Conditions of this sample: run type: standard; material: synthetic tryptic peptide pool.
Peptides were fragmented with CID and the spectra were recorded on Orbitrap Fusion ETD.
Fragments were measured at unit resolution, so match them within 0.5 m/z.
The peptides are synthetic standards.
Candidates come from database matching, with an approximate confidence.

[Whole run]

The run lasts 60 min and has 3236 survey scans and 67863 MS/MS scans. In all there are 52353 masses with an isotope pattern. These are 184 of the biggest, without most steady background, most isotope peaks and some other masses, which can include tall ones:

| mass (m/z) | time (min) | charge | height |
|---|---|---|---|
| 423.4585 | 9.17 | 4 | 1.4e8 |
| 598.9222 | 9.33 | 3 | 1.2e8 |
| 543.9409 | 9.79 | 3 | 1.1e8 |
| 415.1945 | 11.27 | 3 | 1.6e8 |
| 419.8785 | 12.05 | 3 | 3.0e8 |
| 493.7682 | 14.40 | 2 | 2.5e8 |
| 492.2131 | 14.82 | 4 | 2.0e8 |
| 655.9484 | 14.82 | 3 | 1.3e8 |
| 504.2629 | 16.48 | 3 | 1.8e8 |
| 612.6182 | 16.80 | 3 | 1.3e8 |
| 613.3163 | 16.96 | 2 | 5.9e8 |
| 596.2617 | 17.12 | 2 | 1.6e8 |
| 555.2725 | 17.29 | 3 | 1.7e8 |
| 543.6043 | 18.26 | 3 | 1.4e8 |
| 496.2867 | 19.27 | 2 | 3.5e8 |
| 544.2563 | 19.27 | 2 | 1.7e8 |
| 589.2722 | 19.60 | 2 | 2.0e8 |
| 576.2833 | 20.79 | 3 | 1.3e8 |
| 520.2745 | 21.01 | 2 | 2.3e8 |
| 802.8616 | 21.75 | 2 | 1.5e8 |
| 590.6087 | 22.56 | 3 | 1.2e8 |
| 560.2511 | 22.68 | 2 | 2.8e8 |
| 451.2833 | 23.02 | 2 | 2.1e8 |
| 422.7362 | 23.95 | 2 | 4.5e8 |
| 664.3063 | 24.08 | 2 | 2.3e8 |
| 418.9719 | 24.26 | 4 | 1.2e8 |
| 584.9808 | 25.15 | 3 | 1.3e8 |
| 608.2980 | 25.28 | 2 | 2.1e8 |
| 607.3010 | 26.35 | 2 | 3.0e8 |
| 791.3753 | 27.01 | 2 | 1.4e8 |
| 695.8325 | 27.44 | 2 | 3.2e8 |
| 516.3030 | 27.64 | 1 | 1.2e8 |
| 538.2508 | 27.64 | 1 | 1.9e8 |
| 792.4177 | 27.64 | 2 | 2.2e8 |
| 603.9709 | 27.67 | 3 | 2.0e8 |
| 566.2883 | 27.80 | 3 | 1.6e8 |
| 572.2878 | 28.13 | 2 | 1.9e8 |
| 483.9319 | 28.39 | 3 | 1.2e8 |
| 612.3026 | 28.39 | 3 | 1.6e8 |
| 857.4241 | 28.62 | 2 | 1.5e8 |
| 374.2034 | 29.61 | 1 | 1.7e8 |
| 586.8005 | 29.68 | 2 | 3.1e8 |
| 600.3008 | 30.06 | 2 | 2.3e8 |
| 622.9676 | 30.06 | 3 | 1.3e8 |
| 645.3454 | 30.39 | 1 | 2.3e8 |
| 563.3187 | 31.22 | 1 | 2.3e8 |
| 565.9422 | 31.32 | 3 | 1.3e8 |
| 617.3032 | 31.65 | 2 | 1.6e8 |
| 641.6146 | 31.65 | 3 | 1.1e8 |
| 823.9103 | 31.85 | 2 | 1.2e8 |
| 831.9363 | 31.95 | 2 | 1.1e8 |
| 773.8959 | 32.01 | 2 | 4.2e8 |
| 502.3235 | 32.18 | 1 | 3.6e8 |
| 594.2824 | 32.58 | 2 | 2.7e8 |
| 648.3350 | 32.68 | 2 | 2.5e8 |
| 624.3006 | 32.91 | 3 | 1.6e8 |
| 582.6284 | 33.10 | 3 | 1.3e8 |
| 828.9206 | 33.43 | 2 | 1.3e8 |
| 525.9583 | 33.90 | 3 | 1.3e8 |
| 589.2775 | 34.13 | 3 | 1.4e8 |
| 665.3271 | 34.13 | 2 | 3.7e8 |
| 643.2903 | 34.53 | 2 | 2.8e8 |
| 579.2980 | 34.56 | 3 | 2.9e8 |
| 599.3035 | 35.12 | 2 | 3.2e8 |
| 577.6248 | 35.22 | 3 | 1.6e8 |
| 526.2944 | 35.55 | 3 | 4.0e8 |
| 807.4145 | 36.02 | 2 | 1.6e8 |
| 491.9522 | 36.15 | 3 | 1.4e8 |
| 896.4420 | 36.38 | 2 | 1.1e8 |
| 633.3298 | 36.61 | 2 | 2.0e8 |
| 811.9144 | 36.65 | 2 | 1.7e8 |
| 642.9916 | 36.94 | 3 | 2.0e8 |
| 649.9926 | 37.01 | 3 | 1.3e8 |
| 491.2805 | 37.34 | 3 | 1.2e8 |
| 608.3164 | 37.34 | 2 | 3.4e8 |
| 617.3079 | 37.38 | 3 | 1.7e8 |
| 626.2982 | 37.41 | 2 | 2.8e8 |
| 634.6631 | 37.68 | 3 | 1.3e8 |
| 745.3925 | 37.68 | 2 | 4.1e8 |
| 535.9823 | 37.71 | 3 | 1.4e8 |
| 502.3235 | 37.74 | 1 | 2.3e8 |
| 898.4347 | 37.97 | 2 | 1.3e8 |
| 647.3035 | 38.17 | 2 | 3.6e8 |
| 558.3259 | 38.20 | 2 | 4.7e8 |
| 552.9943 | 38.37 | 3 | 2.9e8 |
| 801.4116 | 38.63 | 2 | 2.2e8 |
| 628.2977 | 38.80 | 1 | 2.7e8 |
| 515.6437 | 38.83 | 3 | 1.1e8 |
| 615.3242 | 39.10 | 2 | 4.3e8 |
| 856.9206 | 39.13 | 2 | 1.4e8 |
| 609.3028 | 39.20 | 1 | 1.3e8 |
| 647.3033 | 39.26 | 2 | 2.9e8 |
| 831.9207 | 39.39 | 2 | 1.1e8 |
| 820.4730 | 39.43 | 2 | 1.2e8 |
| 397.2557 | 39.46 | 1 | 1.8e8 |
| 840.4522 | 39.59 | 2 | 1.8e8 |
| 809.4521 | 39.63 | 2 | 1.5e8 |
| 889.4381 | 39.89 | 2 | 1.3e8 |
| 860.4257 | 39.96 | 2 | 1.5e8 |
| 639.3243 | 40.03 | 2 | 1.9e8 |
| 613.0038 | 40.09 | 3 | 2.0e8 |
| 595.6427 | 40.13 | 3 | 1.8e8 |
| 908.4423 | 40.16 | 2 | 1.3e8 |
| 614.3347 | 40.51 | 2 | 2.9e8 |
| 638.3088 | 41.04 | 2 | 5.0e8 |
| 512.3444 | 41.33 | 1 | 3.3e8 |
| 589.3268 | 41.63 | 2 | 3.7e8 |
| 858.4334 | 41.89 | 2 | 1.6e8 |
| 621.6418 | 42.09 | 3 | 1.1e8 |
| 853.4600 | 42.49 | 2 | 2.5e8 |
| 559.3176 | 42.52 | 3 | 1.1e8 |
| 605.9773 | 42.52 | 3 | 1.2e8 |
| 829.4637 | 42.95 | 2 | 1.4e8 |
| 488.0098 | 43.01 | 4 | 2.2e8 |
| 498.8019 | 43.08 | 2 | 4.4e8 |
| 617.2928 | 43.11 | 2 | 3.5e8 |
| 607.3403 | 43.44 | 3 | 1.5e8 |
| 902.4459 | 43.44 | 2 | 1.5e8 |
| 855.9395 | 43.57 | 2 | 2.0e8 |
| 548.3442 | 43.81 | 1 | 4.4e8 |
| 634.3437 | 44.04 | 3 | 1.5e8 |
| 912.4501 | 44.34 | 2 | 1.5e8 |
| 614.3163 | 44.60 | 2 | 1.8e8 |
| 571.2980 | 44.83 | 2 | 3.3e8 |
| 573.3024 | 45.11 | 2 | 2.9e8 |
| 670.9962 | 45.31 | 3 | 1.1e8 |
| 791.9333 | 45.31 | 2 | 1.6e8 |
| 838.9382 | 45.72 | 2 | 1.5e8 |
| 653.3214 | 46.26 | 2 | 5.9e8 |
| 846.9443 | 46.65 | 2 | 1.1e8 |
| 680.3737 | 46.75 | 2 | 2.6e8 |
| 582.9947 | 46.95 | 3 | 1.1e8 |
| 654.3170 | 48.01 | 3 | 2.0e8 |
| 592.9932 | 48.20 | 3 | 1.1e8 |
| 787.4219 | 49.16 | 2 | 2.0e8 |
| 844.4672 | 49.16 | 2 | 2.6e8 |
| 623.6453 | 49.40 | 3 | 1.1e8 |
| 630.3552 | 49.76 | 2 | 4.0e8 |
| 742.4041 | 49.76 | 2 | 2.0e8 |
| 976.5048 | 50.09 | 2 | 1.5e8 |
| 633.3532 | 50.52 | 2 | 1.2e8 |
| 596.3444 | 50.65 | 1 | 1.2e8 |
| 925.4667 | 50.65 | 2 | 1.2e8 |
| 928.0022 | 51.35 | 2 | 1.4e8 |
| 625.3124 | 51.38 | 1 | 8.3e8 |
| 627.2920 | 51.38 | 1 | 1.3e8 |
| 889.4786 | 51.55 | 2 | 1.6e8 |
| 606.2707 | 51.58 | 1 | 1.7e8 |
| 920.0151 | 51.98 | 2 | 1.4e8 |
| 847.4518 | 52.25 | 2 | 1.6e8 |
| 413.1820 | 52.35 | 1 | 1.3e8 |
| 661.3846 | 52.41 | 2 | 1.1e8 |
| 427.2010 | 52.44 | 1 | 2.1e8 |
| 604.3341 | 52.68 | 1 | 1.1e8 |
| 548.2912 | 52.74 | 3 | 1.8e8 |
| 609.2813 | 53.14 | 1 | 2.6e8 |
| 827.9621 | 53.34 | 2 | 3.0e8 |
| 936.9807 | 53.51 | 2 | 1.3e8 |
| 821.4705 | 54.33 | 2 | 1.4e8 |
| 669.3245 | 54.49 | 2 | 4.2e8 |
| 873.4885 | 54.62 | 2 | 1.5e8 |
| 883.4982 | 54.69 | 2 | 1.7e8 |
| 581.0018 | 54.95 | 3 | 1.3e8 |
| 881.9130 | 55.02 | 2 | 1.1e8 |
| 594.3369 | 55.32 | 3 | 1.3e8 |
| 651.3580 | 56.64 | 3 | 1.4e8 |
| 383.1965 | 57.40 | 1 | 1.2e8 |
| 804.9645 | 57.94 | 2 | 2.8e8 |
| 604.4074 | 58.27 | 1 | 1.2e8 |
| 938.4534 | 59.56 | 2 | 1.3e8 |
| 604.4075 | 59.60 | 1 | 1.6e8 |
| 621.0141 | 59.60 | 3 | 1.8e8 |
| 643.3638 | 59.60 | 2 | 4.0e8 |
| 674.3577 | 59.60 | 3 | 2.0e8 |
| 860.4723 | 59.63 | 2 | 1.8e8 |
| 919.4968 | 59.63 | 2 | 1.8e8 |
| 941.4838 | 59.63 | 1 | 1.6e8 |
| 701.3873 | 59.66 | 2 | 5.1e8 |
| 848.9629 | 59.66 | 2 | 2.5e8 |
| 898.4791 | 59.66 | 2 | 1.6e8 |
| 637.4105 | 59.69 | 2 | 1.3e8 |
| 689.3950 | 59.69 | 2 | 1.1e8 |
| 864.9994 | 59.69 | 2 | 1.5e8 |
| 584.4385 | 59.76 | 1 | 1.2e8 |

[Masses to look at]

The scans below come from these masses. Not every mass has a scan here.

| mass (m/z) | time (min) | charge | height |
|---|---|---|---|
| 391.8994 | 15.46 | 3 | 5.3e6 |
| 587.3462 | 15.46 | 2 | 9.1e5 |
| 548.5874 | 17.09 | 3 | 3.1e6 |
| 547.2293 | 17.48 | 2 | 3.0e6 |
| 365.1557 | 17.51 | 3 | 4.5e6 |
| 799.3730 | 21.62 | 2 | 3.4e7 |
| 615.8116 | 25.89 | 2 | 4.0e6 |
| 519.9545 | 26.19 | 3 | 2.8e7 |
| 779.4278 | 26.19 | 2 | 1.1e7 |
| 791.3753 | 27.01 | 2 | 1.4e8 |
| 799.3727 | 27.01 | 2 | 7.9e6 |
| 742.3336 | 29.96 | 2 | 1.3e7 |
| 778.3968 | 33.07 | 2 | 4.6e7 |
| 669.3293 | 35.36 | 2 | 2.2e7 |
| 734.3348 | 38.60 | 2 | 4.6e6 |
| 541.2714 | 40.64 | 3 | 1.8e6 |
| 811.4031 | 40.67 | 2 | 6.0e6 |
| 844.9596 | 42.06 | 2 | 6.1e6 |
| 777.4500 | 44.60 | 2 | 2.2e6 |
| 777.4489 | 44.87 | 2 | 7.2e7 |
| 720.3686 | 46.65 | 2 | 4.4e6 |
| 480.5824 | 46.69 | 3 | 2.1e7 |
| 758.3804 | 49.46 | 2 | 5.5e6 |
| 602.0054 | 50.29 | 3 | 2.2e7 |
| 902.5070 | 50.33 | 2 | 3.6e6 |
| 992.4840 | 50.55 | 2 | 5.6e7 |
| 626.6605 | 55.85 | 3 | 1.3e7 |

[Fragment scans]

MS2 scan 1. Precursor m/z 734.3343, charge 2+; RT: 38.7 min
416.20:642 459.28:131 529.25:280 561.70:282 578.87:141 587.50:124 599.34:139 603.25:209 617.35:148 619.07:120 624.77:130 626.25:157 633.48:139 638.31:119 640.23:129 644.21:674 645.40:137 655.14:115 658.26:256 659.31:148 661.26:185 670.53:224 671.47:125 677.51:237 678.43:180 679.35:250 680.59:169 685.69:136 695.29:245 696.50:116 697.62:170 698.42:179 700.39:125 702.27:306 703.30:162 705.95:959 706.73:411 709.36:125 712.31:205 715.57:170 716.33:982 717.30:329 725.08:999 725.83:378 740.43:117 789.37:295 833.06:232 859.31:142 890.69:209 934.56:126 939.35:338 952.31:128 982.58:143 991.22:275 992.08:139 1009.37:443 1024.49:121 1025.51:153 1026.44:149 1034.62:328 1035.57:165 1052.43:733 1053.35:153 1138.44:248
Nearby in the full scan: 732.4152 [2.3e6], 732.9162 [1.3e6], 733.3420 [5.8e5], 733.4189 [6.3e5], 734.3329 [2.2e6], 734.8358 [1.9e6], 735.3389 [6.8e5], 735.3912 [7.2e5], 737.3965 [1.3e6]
Explained peaks: 416.20 -> y4, 529.25 -> y5, 658.26 -> y6, 789.37 -> y7, 952.31 -> y8, 1009.37 -> y9, 1138.44 -> y10, 626.25 -> y11++, 459.28 -> b4, 679.35 -> b6, 939.35 -> b8, 1052.43 -> b9, 661.26 -> b6-H2O, 725.08 -> prec-H2O++, 1053.35 -> b9 iso1
Plausible peptides:
- TDIEGYMELPDGK, 0.99

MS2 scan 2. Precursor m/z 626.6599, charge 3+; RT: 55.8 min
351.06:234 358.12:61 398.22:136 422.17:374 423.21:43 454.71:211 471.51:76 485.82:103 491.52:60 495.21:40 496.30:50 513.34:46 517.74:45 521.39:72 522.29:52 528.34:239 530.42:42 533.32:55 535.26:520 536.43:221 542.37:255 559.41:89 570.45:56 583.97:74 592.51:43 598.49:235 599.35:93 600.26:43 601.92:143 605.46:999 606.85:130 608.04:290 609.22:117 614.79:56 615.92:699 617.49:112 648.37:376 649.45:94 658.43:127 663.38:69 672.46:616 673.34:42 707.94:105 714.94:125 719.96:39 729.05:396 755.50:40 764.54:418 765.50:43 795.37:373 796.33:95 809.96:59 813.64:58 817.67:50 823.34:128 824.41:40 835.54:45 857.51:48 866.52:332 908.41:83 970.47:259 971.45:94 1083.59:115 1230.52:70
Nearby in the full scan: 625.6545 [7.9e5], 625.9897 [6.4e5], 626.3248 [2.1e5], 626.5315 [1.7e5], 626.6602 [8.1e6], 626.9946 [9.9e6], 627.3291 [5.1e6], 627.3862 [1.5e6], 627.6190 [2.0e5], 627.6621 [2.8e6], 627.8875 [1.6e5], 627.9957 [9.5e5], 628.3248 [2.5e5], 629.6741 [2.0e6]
Explained peaks: 351.06 -> y3, 422.17 -> y4, 535.26 -> y5, 648.37 -> y6, 795.37 -> y7, 398.22 -> y7++, 908.41 -> y8, 454.71 -> y8++, 528.34 -> y9++, 823.34 -> b7, 970.47 -> b8, 485.82 -> b8++, 1083.59 -> b9, 542.37 -> b9++, 1230.52 -> b10, 615.92 -> b10++, 672.46 -> b11++, 729.05 -> b12++, 764.54 -> b13++, 866.52 -> b15++, 533.32 -> b9-H2O++, 606.85 -> b10-H2O++, 663.38 -> b11-H2O++, 719.96 -> b12-H2O++, 755.50 -> b13-H2O++, 857.51 -> b15-H2O++, 423.21 -> y4 iso1, 536.43 -> y5 iso1, 649.45 -> y6 iso1, 796.33 -> y7 iso1, 824.41 -> b7 iso1, 971.45 -> b8 iso1
Plausible peptides:
- LGTHWDIFLM(ox)IIAGM(ox)K, 0.99

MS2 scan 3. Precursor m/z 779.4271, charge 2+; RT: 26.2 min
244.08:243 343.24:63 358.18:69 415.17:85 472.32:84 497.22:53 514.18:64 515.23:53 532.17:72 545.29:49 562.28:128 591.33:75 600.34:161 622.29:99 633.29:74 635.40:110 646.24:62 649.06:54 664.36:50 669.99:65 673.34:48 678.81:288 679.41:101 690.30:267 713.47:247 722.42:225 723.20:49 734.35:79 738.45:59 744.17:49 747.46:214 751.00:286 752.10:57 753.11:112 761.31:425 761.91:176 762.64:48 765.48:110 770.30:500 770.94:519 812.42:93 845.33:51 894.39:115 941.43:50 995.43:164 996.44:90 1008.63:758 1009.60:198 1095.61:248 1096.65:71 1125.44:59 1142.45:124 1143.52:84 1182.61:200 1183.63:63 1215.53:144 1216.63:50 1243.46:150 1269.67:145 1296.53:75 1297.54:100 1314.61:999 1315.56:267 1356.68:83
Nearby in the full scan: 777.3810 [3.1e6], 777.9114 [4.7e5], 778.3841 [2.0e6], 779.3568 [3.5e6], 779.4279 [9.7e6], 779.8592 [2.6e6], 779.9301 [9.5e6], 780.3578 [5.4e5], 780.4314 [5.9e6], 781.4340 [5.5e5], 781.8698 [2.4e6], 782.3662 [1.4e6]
Explained peaks: 244.08 -> y2, 343.24 -> y3, 472.32 -> y4, 600.34 -> y5, 713.47 -> y6, 812.42 -> y7, 1008.63 -> y9, 1095.61 -> y10, 1182.61 -> y11, 1269.67 -> y12, 635.40 -> y12++, 1356.68 -> y13, 678.81 -> y13++, 722.42 -> y14++, 845.33 -> b9, 1215.53 -> b12, 1314.61 -> b13, 669.99 -> y13-H2O++, 358.18 -> b4-H2O, 532.17 -> b6-H2O, 941.43 -> b10-NH3, 1296.53 -> b13-H2O, 1297.54 -> b13-NH3, 770.30 -> prec-H2O++, 1009.60 -> y9 iso1, 1096.65 -> y10 iso1, 1183.63 -> y11 iso1, 1216.63 -> b12 iso1, 1315.56 -> b13 iso1
Plausible peptides:
- NSSSSSPVVLKEVPK, 0.99

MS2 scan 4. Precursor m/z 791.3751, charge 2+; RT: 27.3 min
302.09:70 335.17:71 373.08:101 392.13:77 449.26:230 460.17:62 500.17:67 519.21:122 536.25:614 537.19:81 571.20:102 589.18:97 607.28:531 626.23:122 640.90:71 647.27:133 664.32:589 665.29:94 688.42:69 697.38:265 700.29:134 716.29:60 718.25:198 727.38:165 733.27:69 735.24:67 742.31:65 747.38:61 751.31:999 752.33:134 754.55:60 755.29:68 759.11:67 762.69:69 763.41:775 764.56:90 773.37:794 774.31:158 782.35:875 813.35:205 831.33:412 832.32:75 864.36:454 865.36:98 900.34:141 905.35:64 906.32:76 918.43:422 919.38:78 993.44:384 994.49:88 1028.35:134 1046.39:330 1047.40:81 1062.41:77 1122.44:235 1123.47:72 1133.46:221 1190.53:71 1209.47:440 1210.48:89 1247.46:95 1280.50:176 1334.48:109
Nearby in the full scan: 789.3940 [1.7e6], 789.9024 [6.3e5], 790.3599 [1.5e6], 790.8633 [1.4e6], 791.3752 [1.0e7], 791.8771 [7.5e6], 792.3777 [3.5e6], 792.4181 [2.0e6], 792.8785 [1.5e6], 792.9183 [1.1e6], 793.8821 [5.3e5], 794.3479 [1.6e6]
Explained peaks: 335.17 -> y3, 392.13 -> y4, 449.26 -> y5, 536.25 -> y6, 664.32 -> y7, 751.31 -> y8, 864.36 -> y9, 993.44 -> y10, 1122.44 -> y11, 1209.47 -> y12, 1280.50 -> y13, 640.90 -> y13++, 697.38 -> y14++, 302.09 -> b3, 373.08 -> b4, 460.17 -> b5, 589.18 -> b6, 718.25 -> b7, 831.33 -> b8, 918.43 -> b9, 1046.39 -> b10, 1133.46 -> b11, 1190.53 -> b12, 1247.46 -> b13, 1334.48 -> b14, 519.21 -> y6-NH3, 647.27 -> y7-NH3, 733.27 -> y8-H2O, 688.42 -> y14-H2O++, 571.20 -> b6-H2O, 700.29 -> b7-H2O, 813.35 -> b8-H2O, 900.34 -> b9-H2O, 1028.35 -> b10-H2O, 782.35 -> prec-H2O++, 537.19 -> y6 iso1, 665.29 -> y7 iso1, 752.33 -> y8 iso1, 832.32 -> b8 iso1, 865.36 -> y9 iso1, 919.38 -> b9 iso1, 994.49 -> y10 iso1, 1047.40 -> b10 iso1, 1123.47 -> y11 iso1, 1210.48 -> y12 iso1
Plausible peptides:
- GMLASEELSQSGGSTK, 0.99

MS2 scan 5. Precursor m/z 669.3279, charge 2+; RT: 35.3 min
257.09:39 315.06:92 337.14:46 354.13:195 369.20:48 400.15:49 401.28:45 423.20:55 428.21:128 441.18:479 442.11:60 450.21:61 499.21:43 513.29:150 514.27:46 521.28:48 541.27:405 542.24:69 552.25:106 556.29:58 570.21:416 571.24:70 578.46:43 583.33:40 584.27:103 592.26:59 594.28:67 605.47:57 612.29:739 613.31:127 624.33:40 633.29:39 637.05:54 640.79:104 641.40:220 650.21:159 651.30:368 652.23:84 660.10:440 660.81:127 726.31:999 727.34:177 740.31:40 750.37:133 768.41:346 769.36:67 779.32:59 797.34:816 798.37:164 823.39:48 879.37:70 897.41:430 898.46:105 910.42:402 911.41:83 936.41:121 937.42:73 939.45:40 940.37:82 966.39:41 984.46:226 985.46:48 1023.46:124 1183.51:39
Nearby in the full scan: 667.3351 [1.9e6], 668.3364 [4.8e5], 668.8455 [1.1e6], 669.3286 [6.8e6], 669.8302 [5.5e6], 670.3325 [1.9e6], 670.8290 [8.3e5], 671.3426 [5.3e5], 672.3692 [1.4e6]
Explained peaks: 257.09 -> y2, 354.13 -> y3, 441.18 -> y4, 570.21 -> y5, 726.31 -> y7, 797.34 -> y8, 910.42 -> y9, 1023.46 -> y10, 1183.51 -> y11, 592.26 -> y11++, 640.79 -> y12++, 315.06 -> b3, 428.21 -> b4, 541.27 -> b5, 612.29 -> b6, 768.41 -> b8, 897.41 -> b9, 984.46 -> b10, 337.14 -> y3-NH3, 423.20 -> y4-H2O, 552.25 -> y5-H2O, 779.32 -> y8-H2O, 594.28 -> b6-H2O, 651.30 -> b7-H2O, 750.37 -> b8-H2O, 879.37 -> b9-H2O, 966.39 -> b10-H2O, 400.15 -> a4, 513.29 -> a5, 584.27 -> a6, 660.10 -> prec-H2O++, 442.11 -> y4 iso1, 542.24 -> b5 iso1, 571.24 -> y5 iso1, 613.31 -> b6 iso1, 652.23 -> b7-H2O iso1, 727.34 -> y7 iso1, 769.36 -> b8 iso1, 798.37 -> y8 iso1, 898.46 -> b9 iso1, 911.41 -> y9 iso1, 985.46 -> b10 iso1
Plausible peptides:
- GPC(cam)LLAGVESPTH, 0.99

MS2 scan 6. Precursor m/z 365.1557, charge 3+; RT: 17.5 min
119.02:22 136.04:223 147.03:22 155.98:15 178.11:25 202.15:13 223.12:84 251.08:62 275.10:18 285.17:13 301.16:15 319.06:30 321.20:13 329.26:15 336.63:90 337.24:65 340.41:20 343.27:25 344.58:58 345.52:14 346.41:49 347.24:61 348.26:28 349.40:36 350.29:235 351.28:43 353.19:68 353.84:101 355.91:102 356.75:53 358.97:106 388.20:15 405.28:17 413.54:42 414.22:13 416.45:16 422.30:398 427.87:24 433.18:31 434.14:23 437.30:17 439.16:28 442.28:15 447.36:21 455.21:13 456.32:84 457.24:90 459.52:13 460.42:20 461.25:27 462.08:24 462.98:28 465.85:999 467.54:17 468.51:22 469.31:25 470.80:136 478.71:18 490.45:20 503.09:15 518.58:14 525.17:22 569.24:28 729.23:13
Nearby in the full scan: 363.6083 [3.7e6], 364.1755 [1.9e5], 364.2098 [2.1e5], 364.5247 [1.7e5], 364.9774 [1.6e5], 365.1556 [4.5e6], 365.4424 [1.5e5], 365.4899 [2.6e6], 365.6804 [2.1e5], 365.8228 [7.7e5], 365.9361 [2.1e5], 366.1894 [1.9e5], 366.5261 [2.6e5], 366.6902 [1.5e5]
Explained peaks: 319.06 -> y2, 456.32 -> y3, 569.24 -> y4, 422.30 -> y6++, 465.85 -> y7++, 251.08 -> b2, 525.17 -> b4, 223.12 -> a2, 136.04 -> imm. Y
Plausible peptides:
- YSNC(cam)LHYH, 0.99

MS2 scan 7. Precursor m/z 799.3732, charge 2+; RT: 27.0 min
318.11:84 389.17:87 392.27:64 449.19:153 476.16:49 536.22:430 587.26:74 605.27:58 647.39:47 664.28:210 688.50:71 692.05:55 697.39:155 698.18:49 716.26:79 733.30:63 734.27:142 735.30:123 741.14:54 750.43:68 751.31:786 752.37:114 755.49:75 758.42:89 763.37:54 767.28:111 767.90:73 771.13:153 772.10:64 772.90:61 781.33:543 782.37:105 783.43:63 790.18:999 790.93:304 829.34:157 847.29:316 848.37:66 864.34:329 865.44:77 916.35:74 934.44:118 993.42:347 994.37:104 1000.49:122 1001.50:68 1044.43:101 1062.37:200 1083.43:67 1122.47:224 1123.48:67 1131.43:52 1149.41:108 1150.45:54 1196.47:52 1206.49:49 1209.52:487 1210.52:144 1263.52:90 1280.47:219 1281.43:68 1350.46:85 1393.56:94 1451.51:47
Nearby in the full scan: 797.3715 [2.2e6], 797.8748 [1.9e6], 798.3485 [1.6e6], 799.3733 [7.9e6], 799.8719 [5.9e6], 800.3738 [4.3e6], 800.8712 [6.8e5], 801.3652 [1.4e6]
Relative to scan 4, the neutral mass is about 16.00 Da heavier. The peaks in common include that scan's y7, y8, y9, y10, y11, y12, y13 and y14++. Shifted by that mass: scan 4's b3 to 318.11, b4 to 389.17, b5 to 476.16, b7 to 734.27, b8 to 847.29.
Explained peaks: 392.27 -> y4, 449.19 -> y5, 536.22 -> y6, 664.28 -> y7, 751.31 -> y8, 864.34 -> y9, 993.42 -> y10, 1122.47 -> y11, 1209.52 -> y12, 1280.47 -> y13, 1393.56 -> y14, 697.39 -> y14++, 771.13 -> y15++, 318.11 -> b3, 389.17 -> b4, 476.16 -> b5, 734.27 -> b7, 847.29 -> b8, 934.44 -> b9, 1062.37 -> b10, 1149.41 -> b11, 1206.49 -> b12, 1263.52 -> b13, 1350.46 -> b14, 1451.51 -> b15, 647.39 -> y7-NH3, 733.30 -> y8-H2O, 587.26 -> b6-H2O, 716.26 -> b7-H2O, 829.34 -> b8-H2O, 916.35 -> b9-H2O, 1044.43 -> b10-H2O, 1131.43 -> b11-H2O, 790.18 -> prec-H2O++, 752.37 -> y8 iso1, 848.37 -> b8 iso1, 865.44 -> y9 iso1, 994.37 -> y10 iso1, 1123.48 -> y11 iso1, 1150.45 -> b11 iso1, 1210.52 -> y12 iso1, 1281.43 -> y13 iso1
Plausible peptides:
- GM(ox)LASEELSQSGGSTK, 0.99

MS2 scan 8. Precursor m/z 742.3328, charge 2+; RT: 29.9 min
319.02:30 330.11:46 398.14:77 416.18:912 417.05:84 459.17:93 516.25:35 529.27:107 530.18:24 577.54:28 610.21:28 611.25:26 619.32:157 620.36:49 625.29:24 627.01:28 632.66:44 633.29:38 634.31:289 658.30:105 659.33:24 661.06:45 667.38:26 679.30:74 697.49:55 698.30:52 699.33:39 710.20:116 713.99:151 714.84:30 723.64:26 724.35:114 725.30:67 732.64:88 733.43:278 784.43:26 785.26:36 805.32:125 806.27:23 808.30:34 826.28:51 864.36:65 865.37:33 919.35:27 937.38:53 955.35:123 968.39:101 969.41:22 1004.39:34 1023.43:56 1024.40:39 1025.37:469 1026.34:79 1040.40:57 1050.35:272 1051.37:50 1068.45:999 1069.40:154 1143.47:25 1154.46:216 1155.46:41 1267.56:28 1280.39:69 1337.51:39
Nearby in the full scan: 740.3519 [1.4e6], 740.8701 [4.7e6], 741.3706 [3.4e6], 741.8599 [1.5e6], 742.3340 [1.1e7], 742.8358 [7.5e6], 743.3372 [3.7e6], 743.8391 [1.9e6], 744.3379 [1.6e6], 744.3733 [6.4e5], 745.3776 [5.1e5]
Relative to scan 1, the neutral mass is about 16.00 Da heavier. The peaks in common include scan 1's b4, b6, y4, y5 and y6. Shifted by that mass: scan 1's b8 to 955.35, b9 to 1068.45, y7 to 805.32, y8 to 968.39, y9 to 1025.37.
Explained peaks: 319.02 -> y3, 416.18 -> y4, 529.27 -> y5, 658.30 -> y6, 805.32 -> y7, 968.39 -> y8, 1025.37 -> y9, 1154.46 -> y10, 1267.56 -> y11, 634.31 -> y11++, 330.11 -> b3, 459.17 -> b4, 516.25 -> b5, 679.30 -> b6, 826.28 -> b7, 955.35 -> b8, 1068.45 -> b9, 1280.39 -> b11, 1337.51 -> b12, 398.14 -> y4-H2O, 808.30 -> b7-H2O, 937.38 -> b8-H2O, 1050.35 -> b9-H2O, 1040.40 -> a9, 733.43 -> prec-H2O++, 417.05 -> y4 iso1, 530.18 -> y5 iso1, 659.33 -> y6 iso1, 806.27 -> y7 iso1, 969.41 -> y8 iso1, 1026.34 -> y9 iso1, 1051.37 -> b9-H2O iso1, 1069.40 -> b9 iso1, 1155.46 -> y10 iso1
Plausible peptides:
- TDIEGYM(ox)ELPDGK, 0.99

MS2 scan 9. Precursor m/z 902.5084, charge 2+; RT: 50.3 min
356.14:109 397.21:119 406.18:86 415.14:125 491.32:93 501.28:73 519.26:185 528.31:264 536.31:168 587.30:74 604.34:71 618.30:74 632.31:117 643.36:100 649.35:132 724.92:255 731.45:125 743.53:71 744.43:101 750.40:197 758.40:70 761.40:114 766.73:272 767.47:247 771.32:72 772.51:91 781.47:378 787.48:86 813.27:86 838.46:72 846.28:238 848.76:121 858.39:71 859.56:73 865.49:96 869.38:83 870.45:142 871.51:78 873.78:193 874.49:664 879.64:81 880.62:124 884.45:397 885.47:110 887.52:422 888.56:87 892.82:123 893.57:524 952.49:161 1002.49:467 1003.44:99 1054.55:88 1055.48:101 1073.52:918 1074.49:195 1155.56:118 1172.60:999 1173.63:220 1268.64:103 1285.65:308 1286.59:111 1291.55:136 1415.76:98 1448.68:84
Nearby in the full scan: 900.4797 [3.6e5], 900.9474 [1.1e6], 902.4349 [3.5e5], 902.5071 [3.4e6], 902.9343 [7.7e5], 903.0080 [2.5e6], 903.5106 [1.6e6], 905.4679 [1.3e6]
Explained peaks: 536.31 -> y4, 649.35 -> y5, 750.40 -> y6, 887.52 -> y7, 1002.49 -> y8, 1073.52 -> y9, 1172.60 -> y10, 587.30 -> y10++, 1285.65 -> y11, 643.36 -> y11++, 1448.68 -> y12, 724.92 -> y12++, 781.47 -> y13++, 356.14 -> b3, 519.26 -> b4, 632.31 -> b5, 731.45 -> b6, 1054.55 -> b9, 1155.56 -> b10, 1268.64 -> b11, 1415.76 -> b12, 870.45 -> y7-NH3, 1055.48 -> y9-H2O, 501.28 -> b4-H2O, 491.32 -> a4, 604.34 -> a5, 893.57 -> prec-H2O++, 871.51 -> y7-NH3 iso1, 888.56 -> y7 iso1, 1003.44 -> y8 iso1, 1074.49 -> y9 iso1, 1173.63 -> y10 iso1, 1286.59 -> y11 iso1
Plausible peptides:
- LELYIVADHTLFLTR, 0.99

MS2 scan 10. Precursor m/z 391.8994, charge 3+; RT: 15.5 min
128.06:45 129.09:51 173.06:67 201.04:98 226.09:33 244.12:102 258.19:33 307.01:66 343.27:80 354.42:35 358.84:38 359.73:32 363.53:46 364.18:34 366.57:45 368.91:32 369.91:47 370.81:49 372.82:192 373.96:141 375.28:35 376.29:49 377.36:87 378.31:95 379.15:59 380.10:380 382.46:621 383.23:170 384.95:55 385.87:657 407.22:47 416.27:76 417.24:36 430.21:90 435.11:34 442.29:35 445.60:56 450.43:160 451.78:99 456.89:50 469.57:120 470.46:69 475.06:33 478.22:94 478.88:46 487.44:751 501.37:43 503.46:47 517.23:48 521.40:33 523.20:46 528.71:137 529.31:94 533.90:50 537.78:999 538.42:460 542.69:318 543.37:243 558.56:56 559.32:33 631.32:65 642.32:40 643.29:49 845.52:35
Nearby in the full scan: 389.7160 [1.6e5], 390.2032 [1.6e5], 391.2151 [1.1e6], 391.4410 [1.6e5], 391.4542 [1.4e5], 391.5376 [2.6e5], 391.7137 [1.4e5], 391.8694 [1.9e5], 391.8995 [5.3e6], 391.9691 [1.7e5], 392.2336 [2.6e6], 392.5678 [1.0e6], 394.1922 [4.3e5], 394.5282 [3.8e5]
Explained peaks: 244.12 -> y2, 343.27 -> y3, 430.21 -> y4, 517.23 -> y5, 631.32 -> y7, 845.52 -> y9, 487.44 -> y10++, 537.78 -> y11++, 201.04 -> b2, 442.29 -> b4, 543.37 -> b5, 372.82 -> b8++, 416.27 -> b9++, 129.09 -> y1-H2O, 226.09 -> y2-H2O, 478.22 -> y10-H2O++, 173.06 -> a2, 385.87 -> prec-H2O+++
Plausible peptides:
- VTKITGGSSVPK, 0.99

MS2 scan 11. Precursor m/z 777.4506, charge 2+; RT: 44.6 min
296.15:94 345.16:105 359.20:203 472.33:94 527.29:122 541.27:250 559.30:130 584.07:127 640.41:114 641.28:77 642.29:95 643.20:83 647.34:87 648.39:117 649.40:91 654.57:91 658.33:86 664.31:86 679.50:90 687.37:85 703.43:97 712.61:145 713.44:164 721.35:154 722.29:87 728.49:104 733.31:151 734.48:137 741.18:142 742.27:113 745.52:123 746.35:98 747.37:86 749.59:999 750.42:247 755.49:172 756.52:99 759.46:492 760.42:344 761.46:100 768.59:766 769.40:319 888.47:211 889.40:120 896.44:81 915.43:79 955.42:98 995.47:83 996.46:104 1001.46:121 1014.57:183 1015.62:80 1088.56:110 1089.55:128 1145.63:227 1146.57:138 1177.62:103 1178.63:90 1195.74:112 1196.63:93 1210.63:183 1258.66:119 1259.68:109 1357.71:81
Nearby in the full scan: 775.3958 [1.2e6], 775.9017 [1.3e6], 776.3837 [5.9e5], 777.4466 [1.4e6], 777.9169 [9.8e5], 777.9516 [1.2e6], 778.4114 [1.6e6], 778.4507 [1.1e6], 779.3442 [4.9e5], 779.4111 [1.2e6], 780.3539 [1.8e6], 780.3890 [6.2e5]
Explained peaks: 359.20 -> y3, 472.33 -> y4, 559.30 -> y5, 658.33 -> y6, 888.47 -> y8, 1001.46 -> y9, 1088.56 -> y10, 1145.63 -> y11, 1258.66 -> y12, 1357.71 -> y13, 679.50 -> y13++, 296.15 -> b3, 896.44 -> b9, 995.47 -> b10, 1195.74 -> b12, 541.27 -> y5-H2O, 640.41 -> y6-H2O, 648.39 -> b7-H2O, 749.59 -> b8-H2O, 1177.62 -> b12-H2O, 768.59 -> prec-H2O++, 750.42 -> b8-H2O iso1, 889.40 -> y8 iso1, 1146.57 -> y11 iso1, 1178.63 -> b12-H2O iso1, 1196.63 -> b12 iso1, 1259.68 -> y12 iso1
Plausible peptides:
- PVVLGSLTEVSLPSR, 0.99

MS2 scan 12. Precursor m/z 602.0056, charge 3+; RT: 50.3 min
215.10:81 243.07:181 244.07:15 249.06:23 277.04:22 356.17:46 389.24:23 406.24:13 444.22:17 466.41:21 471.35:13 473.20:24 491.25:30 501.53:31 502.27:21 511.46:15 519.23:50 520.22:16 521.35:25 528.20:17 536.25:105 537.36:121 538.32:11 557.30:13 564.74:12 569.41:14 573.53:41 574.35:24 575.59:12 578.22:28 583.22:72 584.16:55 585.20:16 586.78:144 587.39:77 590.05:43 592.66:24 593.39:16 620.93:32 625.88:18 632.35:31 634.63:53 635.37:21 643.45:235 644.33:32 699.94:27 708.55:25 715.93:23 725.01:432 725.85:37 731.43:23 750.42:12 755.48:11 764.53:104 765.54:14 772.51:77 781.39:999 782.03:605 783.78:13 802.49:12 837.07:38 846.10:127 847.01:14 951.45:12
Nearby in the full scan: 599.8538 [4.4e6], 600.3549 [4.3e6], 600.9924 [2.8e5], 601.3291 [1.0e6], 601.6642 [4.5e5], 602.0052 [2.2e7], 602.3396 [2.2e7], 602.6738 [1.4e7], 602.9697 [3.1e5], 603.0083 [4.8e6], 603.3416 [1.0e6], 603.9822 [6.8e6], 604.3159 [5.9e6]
Same neutral mass as scan 9, at another charge and at about the same time. The peaks in common include that scan's b3, b6, y4, y11++, y12++ and y13++.
Explained peaks: 389.24 -> y3, 536.25 -> y4, 537.36 -> y9++, 586.78 -> y10++, 643.45 -> y11++, 725.01 -> y12++, 781.39 -> y13++, 846.10 -> y14++, 243.07 -> b2, 356.17 -> b3, 731.43 -> b6, 708.55 -> b12++, 215.10 -> a2
Plausible peptides:
- LELYIVADHTLFLTR, 0.99

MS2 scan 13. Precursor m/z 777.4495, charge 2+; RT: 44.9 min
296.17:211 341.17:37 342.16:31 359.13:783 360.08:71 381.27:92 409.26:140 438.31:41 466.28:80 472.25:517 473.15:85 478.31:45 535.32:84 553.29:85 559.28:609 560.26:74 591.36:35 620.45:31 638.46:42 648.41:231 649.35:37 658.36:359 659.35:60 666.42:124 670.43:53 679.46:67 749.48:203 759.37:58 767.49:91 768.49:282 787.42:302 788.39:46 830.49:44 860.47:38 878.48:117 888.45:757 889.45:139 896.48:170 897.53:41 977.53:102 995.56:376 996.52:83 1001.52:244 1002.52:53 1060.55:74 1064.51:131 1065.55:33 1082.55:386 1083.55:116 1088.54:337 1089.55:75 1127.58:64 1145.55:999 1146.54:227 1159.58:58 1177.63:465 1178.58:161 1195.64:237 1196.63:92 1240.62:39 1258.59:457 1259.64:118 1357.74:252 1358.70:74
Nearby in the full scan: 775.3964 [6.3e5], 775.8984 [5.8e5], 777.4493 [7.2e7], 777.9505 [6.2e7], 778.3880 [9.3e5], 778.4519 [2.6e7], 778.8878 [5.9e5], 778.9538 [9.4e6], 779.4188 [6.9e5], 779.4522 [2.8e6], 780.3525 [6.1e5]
The same precursor as scan 11 and at about the same time. Shared peaks include scan 11's y6, y8, y9, y10, y11, y12, y13 and y13++.
Explained peaks: 359.13 -> y3, 472.25 -> y4, 559.28 -> y5, 658.36 -> y6, 787.42 -> y7, 888.45 -> y8, 1001.52 -> y9, 1088.54 -> y10, 1145.55 -> y11, 1258.59 -> y12, 1357.74 -> y13, 679.46 -> y13++, 296.17 -> b3, 409.26 -> b4, 466.28 -> b5, 553.29 -> b6, 666.42 -> b7, 767.49 -> b8, 896.48 -> b9, 995.56 -> b10, 1082.55 -> b11, 1195.64 -> b12, 341.17 -> y3-H2O, 1127.58 -> y11-H2O, 1240.62 -> y12-H2O, 670.43 -> y13-H2O++, 535.32 -> b6-H2O, 648.41 -> b7-H2O, 749.48 -> b8-H2O, 878.48 -> b9-H2O, 977.53 -> b10-H2O, 1064.51 -> b11-H2O, 1177.63 -> b12-H2O, 381.27 -> a4, 438.31 -> a5, 638.46 -> a7, 768.49 -> prec-H2O++, 360.08 -> y3 iso1, 473.15 -> y4 iso1, 560.26 -> y5 iso1, 649.35 -> b7-H2O iso1, 659.35 -> y6 iso1, 788.39 -> y7 iso1, 889.45 -> y8 iso1, 897.53 -> b9 iso1, 996.52 -> b10 iso1, 1002.52 -> y9 iso1, 1065.55 -> b11-H2O iso1, 1083.55 -> b11 iso1, 1089.55 -> y10 iso1, 1146.54 -> y11 iso1, 1178.58 -> b12-H2O iso1, 1196.63 -> b12 iso1, 1259.64 -> y12 iso1, 1358.70 -> y13 iso1
Plausible peptides:
- PVVLGSLTEVSLPSR, 0.99

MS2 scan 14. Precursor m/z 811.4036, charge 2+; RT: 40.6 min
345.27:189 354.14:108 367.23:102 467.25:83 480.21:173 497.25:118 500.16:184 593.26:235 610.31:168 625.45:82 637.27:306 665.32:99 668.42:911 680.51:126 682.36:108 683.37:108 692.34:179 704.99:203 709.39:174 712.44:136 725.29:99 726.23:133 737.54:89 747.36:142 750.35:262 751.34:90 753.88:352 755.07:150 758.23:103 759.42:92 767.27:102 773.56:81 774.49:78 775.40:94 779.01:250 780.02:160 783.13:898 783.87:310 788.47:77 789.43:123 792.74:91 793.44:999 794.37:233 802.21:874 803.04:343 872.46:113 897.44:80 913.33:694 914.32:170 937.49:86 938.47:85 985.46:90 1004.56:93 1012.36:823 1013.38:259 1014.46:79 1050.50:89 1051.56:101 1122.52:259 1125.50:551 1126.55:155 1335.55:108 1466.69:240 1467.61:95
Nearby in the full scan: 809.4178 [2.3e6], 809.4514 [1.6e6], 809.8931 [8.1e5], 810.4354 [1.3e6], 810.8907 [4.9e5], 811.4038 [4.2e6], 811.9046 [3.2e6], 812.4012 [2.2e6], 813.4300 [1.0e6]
Explained peaks: 500.16 -> y5, 637.27 -> y6, 750.35 -> y7, 913.33 -> y8, 1012.36 -> y9, 1125.50 -> y10, 1335.55 -> y12, 668.42 -> y12++, 753.88 -> y14++, 497.25 -> b5, 610.31 -> b6, 709.39 -> b7, 872.46 -> b8, 985.46 -> b9, 1122.52 -> b10, 1466.69 -> b14, 480.21 -> b5-NH3, 593.26 -> b6-NH3, 692.34 -> b7-NH3, 802.21 -> prec-H2O++, 751.34 -> y7 iso1, 914.32 -> y8 iso1, 1013.38 -> y9 iso1, 1126.55 -> y10 iso1, 1467.61 -> b14 iso1
Plausible peptides:
- DGNPIIVYLHGSAEH, 0.99

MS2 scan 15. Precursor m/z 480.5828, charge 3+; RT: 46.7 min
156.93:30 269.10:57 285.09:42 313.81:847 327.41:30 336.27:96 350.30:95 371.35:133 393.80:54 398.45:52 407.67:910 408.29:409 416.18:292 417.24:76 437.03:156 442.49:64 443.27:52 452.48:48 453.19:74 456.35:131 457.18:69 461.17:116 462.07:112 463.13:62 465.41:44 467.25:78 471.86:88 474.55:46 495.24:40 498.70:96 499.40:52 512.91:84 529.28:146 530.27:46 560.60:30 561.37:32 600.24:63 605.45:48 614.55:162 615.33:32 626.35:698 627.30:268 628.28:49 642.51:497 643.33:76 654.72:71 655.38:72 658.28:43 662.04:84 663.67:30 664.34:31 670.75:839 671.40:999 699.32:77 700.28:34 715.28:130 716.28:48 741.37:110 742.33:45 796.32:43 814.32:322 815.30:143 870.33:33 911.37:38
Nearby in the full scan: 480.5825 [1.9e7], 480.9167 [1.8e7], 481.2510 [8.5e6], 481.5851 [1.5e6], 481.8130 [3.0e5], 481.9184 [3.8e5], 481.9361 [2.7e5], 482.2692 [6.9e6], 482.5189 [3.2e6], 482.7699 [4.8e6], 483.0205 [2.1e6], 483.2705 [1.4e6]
Explained peaks: 269.10 -> y2, 416.18 -> y3, 529.28 -> y4, 626.35 -> y5, 313.81 -> y5++, 741.37 -> y6, 371.35 -> y6++, 870.33 -> y7, 642.51 -> y10++, 670.75 -> y11++, 699.32 -> b6, 350.30 -> b6++, 814.32 -> b7, 407.67 -> b7++, 911.37 -> b8, 456.35 -> b8++, 512.91 -> b9++, 437.03 -> b11+++, 662.04 -> y11-H2O++, 796.32 -> b7-H2O, 417.24 -> y3 iso1, 530.27 -> y4 iso1, 627.30 -> y5 iso1, 700.28 -> b6 iso1, 742.33 -> y6 iso1, 815.30 -> b7 iso1
Plausible peptides:
- VGYHLEDPLFHL, 0.99

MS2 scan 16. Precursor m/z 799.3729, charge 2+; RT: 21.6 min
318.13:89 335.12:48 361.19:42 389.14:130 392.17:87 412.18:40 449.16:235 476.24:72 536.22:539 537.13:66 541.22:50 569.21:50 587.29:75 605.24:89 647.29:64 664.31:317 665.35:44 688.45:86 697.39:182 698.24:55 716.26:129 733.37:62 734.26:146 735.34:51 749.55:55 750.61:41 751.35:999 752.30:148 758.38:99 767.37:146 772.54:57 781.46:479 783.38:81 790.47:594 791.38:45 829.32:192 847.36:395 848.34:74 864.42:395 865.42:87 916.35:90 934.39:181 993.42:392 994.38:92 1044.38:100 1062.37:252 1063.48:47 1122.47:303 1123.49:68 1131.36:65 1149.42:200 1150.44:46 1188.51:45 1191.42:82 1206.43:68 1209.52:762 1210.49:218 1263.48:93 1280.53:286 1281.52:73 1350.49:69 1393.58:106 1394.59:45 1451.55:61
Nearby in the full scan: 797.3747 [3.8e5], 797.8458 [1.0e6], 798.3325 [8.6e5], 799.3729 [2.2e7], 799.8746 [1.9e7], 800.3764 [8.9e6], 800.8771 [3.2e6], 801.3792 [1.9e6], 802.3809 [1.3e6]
The same precursor as scan 7, but 5 min earlier. The peaks in common include that scan's y8, y9, y10, y11, y12, y13, y14 and y14++.
Explained peaks: 335.12 -> y3, 392.17 -> y4, 449.16 -> y5, 536.22 -> y6, 664.31 -> y7, 751.35 -> y8, 864.42 -> y9, 993.42 -> y10, 1122.47 -> y11, 1209.52 -> y12, 1280.53 -> y13, 1393.58 -> y14, 697.39 -> y14++, 318.13 -> b3, 389.14 -> b4, 476.24 -> b5, 605.24 -> b6, 734.26 -> b7, 847.36 -> b8, 934.39 -> b9, 1062.37 -> b10, 1149.42 -> b11, 1206.43 -> b12, 1263.48 -> b13, 1350.49 -> b14, 1451.55 -> b15, 647.29 -> y7-NH3, 733.37 -> y8-H2O, 1191.42 -> y12-H2O, 688.45 -> y14-H2O++, 587.29 -> b6-H2O, 716.26 -> b7-H2O, 829.32 -> b8-H2O, 916.35 -> b9-H2O, 1044.38 -> b10-H2O, 1131.36 -> b11-H2O, 1188.51 -> b12-H2O, 361.19 -> a4, 790.47 -> prec-H2O++, 537.13 -> y6 iso1, 665.35 -> y7 iso1, 735.34 -> b7 iso1, 752.30 -> y8 iso1, 848.34 -> b8 iso1, 865.42 -> y9 iso1, 994.38 -> y10 iso1, 1063.48 -> b10 iso1, 1123.49 -> y11 iso1, 1150.44 -> b11 iso1, 1210.49 -> y12 iso1, 1281.52 -> y13 iso1, 1394.59 -> y14 iso1
Plausible peptides:
- GM(ox)LASEELSQSGGSTK, 0.99

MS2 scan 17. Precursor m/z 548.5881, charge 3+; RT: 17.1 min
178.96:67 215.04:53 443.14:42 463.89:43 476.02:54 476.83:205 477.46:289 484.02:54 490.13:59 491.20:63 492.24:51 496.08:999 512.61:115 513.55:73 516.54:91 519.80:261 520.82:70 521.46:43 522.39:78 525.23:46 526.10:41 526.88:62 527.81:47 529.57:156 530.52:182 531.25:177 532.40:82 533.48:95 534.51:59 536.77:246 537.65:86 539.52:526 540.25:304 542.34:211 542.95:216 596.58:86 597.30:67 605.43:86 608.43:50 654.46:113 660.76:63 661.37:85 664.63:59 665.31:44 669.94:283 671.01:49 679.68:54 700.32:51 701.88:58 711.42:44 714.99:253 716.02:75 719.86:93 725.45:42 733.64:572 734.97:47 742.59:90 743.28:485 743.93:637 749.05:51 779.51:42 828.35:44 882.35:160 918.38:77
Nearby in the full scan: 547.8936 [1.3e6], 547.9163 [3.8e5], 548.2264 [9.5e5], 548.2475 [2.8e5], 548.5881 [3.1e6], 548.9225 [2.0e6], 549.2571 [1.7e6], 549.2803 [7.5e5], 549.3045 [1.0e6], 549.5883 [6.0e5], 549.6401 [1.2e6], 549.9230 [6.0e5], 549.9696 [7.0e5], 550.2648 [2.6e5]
Explained peaks: 178.96 -> y1, 542.34 -> y4, 477.46 -> y7++, 605.43 -> y9++, 669.94 -> y10++, 743.28 -> y11++, 496.08 -> y11+++, 519.80 -> y12+++, 828.35 -> b7, 608.43 -> b10++, 733.64 -> b12++, 661.37 -> y5-H2O or y10-NH3++
Plausible peptides:
- SAFEQQHHHLLHC(cam), 0.99

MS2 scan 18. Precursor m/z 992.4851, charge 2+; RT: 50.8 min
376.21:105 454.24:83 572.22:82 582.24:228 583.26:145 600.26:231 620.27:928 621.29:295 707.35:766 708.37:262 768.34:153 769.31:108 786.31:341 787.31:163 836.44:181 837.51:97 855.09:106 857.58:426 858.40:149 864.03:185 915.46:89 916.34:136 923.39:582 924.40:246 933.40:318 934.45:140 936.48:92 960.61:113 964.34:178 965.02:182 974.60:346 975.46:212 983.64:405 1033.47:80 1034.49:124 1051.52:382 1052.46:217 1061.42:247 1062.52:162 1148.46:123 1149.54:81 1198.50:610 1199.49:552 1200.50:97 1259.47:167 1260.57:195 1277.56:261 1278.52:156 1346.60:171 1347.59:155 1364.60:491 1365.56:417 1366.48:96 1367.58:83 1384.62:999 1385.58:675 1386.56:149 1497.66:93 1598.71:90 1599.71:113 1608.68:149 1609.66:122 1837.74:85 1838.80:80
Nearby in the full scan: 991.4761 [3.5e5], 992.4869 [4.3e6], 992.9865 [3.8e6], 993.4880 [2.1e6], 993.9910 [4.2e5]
Explained peaks: 376.21 -> y3, 620.27 -> y5, 707.35 -> y6, 836.44 -> y7, 923.39 -> y8, 1051.52 -> y9, 1198.50 -> y10, 1384.62 -> y11, 1497.66 -> y12, 1598.71 -> y13, 864.03 -> y14++, 600.26 -> b5, 786.31 -> b6, 933.40 -> b7, 1061.42 -> b8, 1148.46 -> b9, 1277.56 -> b10, 1364.60 -> b11, 1608.68 -> b13, 1837.74 -> b15, 1034.49 -> y9-NH3, 582.24 -> b5-H2O, 768.34 -> b6-H2O, 915.46 -> b7-H2O, 916.34 -> b7-NH3, 1259.47 -> b10-H2O, 1260.57 -> b10-NH3, 1346.60 -> b11-H2O, 572.22 -> a5, 1033.47 -> y9-H2O or a8, 983.64 -> prec-H2O++, 621.29 -> y5 iso1, 708.37 -> y6 iso1, 787.31 -> b6 iso1, 837.51 -> y7 iso1, 924.40 -> y8 iso1, 934.45 -> b7 iso1, 1052.46 -> y9 iso1, 1062.52 -> b8 iso1, 1149.54 -> b9 iso1, 1199.49 -> y10 iso1, 1278.52 -> b10 iso1, 1365.56 -> b11 iso1, 1385.58 -> y11 iso1, 1609.66 -> b13 iso1, 1838.80 -> b15 iso1
Plausible peptides:
- AWQTLWFQSESPFTQK, 0.99

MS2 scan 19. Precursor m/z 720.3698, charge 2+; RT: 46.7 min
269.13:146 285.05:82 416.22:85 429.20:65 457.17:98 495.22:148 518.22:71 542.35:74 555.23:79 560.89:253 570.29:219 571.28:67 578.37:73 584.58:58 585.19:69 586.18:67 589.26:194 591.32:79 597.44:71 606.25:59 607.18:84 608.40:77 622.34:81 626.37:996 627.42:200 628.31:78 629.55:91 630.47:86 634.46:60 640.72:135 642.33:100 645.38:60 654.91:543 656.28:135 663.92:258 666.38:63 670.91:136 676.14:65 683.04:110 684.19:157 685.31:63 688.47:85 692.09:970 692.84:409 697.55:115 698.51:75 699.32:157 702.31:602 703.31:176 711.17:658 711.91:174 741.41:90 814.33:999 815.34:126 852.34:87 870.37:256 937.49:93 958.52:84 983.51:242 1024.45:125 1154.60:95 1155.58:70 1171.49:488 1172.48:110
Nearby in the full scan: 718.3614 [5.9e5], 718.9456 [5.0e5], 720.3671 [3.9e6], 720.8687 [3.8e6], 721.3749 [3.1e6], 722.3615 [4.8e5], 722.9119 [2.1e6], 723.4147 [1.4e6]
The same neutral mass as scan 15, at another charge and at about the same time. The peaks in common include scan 15's b7, y2, y3, y5, y6, y7, y10++ and y11++.
Explained peaks: 269.13 -> y2, 416.22 -> y3, 626.37 -> y5, 741.41 -> y6, 870.37 -> y7, 983.51 -> y8, 560.89 -> y9++, 642.33 -> y10++, 670.91 -> y11++, 457.17 -> b4, 570.29 -> b5, 699.32 -> b6, 814.33 -> b7, 1024.45 -> b9, 1171.49 -> b10, 654.91 -> b11++, 429.20 -> a4, 542.35 -> a5, 711.17 -> prec-H2O++, 571.28 -> b5 iso1, 627.42 -> y5 iso1, 815.34 -> b7 iso1, 1172.48 -> b10 iso1
Plausible peptides:
- VGYHLEDPLFHL, 0.99

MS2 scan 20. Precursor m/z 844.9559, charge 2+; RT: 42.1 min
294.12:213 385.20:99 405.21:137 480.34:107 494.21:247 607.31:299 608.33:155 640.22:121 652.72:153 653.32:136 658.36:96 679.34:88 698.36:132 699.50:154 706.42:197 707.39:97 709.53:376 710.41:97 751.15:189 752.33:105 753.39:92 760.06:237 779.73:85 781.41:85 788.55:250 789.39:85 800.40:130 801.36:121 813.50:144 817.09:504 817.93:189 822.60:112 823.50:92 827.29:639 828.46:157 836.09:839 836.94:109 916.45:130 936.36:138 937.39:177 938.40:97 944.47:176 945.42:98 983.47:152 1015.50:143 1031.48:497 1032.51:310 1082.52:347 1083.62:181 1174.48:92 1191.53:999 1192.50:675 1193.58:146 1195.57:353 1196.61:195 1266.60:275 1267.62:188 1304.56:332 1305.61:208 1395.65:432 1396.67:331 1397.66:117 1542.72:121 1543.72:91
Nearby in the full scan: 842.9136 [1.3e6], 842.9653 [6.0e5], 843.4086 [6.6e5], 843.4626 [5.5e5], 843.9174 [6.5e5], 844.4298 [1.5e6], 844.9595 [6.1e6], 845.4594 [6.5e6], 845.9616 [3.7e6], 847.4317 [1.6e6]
Explained peaks: 294.12 -> y2, 494.21 -> y4, 607.31 -> y5, 706.42 -> y6, 944.47 -> y8, 1031.48 -> y9, 1191.53 -> y10, 1304.56 -> y11, 652.72 -> y11++, 709.53 -> y12++, 760.06 -> y13++, 788.55 -> y14++, 385.20 -> b4, 658.36 -> b6, 983.47 -> b9, 1082.52 -> b10, 1195.57 -> b11, 1266.60 -> b12, 1395.65 -> b13, 698.36 -> b13++, 1542.72 -> b14, 405.21 -> y3-H2O, 1174.48 -> y10-NH3, 480.34 -> b5-H2O, 640.22 -> b6-H2O, 836.09 -> prec-H2O++, 608.33 -> y5 iso1, 707.39 -> y6 iso1, 945.42 -> y8 iso1, 1032.51 -> y9 iso1, 1083.62 -> b10 iso1, 1192.50 -> y10 iso1, 1196.61 -> b11 iso1, 1267.62 -> b12 iso1, 1305.61 -> y11 iso1, 1396.67 -> b13 iso1, 1543.72 -> b14 iso1
Plausible peptides:
- IGTLLC(cam)STHVLAEFK, 0.99

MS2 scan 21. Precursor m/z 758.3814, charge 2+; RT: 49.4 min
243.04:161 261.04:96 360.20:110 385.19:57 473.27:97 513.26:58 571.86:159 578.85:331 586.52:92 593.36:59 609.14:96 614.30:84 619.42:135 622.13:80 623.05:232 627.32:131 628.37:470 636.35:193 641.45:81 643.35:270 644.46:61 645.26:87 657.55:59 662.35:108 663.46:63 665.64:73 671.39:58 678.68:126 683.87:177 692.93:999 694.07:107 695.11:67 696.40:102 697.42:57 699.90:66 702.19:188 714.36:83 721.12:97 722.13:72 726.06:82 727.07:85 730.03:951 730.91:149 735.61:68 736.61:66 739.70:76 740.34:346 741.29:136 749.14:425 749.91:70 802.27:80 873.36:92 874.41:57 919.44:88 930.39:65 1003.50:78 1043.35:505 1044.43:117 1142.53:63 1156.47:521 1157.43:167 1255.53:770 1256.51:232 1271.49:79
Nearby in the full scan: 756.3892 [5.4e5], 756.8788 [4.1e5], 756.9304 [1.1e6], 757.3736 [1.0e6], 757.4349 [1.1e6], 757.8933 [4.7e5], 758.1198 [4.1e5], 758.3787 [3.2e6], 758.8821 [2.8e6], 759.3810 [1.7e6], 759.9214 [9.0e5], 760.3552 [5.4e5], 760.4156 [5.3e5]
Explained peaks: 360.20 -> y3, 473.27 -> y4, 643.35 -> y6, 714.36 -> y7, 1003.50 -> y9, 1255.53 -> y11, 513.26 -> b4, 802.27 -> b6, 873.36 -> b7, 930.39 -> b8, 1043.35 -> b9, 1156.47 -> b10, 578.85 -> b10++, 696.40 -> y7-H2O, 645.26 -> a5, 243.04 -> y2-H2O or b2-H2O, 261.04 -> y2 or b2, 619.42 -> y11-H2O++ or b11-H2O++, 628.37 -> y11++ or b11++, 692.93 -> b12++ or y12-H2O++, 749.14 -> prec-H2O++, 644.46 -> y6 iso1, 697.42 -> y7-H2O iso1, 874.41 -> b7 iso1, 1044.43 -> b9 iso1, 1157.43 -> b10 iso1, 1256.51 -> y11 iso1
Plausible peptides:
- IFHDC(cam)EAGLLVEL, 0.98

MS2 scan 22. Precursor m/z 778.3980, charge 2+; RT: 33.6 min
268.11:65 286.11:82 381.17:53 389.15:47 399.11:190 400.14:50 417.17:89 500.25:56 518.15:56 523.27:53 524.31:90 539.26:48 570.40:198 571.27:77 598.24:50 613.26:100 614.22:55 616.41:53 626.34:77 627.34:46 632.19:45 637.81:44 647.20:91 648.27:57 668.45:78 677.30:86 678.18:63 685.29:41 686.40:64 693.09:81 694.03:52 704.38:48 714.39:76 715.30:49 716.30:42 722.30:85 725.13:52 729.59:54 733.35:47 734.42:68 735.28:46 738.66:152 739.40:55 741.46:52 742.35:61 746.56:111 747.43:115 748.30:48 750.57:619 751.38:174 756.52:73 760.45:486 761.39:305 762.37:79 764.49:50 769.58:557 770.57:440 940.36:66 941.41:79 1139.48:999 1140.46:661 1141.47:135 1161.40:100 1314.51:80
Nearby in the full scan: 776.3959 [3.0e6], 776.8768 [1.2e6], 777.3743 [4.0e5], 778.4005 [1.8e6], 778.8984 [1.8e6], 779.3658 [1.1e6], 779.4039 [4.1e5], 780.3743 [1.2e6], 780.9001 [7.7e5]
Explained peaks: 381.17 -> y3, 539.26 -> y5, 626.34 -> y6, 739.40 -> y7, 941.41 -> y9, 1139.48 -> y11, 570.40 -> y11++, 677.30 -> y13++, 417.17 -> b4, 722.30 -> y7-NH3, 399.11 -> b4-H2O, 389.15 -> a4, 769.58 -> prec-H2O++, 400.14 -> b4-H2O iso1, 1140.46 -> y11 iso1
Plausible peptides:
- TTLTPTSDISTGSFK, 0.99

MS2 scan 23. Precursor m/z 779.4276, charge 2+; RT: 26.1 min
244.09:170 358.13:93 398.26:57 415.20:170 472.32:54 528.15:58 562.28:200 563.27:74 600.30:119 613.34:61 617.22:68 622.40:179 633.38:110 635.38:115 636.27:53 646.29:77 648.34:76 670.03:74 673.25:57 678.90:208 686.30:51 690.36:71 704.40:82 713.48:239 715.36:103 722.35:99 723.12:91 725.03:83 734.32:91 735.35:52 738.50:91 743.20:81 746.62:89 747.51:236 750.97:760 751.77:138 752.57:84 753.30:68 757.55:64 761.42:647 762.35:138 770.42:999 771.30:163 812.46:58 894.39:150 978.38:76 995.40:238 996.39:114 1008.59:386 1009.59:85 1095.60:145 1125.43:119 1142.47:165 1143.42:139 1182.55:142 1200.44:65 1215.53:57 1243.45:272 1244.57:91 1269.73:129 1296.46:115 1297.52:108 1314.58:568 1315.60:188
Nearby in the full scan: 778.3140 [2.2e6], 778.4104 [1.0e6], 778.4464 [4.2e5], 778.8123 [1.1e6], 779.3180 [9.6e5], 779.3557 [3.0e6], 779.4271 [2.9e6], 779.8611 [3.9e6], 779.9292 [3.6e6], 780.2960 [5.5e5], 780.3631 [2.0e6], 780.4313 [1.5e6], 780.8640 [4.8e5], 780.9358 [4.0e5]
The same precursor as scan 3 and at about the same time. Shared peaks include that scan's y7, y9, y10, y11, y12, y12++, y13++ and y14++.
Explained peaks: 244.09 -> y2, 472.32 -> y4, 600.30 -> y5, 713.48 -> y6, 812.46 -> y7, 1008.59 -> y9, 1095.60 -> y10, 1182.55 -> y11, 1269.73 -> y12, 635.38 -> y12++, 678.90 -> y13++, 722.35 -> y14++, 1215.53 -> b12, 1314.58 -> b13, 358.13 -> b4-H2O, 770.42 -> prec-H2O++, 1009.59 -> y9 iso1, 1315.60 -> b13 iso1
Plausible peptides:
- NSSSSSPVVLKEVPK, 0.99

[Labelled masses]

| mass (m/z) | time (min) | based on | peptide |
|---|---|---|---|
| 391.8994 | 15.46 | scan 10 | VTKITGGSSVPK |
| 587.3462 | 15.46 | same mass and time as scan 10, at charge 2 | VTKITGGSSVPK |
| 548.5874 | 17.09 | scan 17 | SAFEQQHHHLLHC(cam) |
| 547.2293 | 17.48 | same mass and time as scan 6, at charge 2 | YSNC(cam)LHYH |
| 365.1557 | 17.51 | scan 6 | YSNC(cam)LHYH |
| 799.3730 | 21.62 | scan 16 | GM(ox)LASEELSQSGGSTK |
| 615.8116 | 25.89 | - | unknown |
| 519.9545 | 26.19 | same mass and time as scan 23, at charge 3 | NSSSSSPVVLKEVPK |
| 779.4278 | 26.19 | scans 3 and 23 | NSSSSSPVVLKEVPK |
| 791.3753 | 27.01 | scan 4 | GMLASEELSQSGGSTK |
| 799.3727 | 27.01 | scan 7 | GM(ox)LASEELSQSGGSTK |
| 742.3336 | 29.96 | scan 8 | TDIEGYM(ox)ELPDGK |
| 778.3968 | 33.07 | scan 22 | TTLTPTSDISTGSFK |
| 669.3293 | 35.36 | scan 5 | GPC(cam)LLAGVESPTH |
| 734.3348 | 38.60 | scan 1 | TDIEGYMELPDGK |
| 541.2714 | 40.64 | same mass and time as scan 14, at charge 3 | DGNPIIVYLHGSAEH |
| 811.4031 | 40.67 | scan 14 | DGNPIIVYLHGSAEH |
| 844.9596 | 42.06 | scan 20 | IGTLLC(cam)STHVLAEFK |
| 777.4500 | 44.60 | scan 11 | PVVLGSLTEVSLPSR |
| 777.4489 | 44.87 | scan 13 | PVVLGSLTEVSLPSR |
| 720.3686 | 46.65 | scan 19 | VGYHLEDPLFHL |
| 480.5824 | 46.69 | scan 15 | VGYHLEDPLFHL |
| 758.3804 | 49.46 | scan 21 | IFHDC(cam)EAGLLVEL |
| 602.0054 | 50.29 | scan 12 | LELYIVADHTLFLTR |
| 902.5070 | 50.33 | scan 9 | LELYIVADHTLFLTR |
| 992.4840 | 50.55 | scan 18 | AWQTLWFQSESPFTQK |
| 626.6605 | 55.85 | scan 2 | LGTHWDIFLM(ox)IIAGM(ox)K |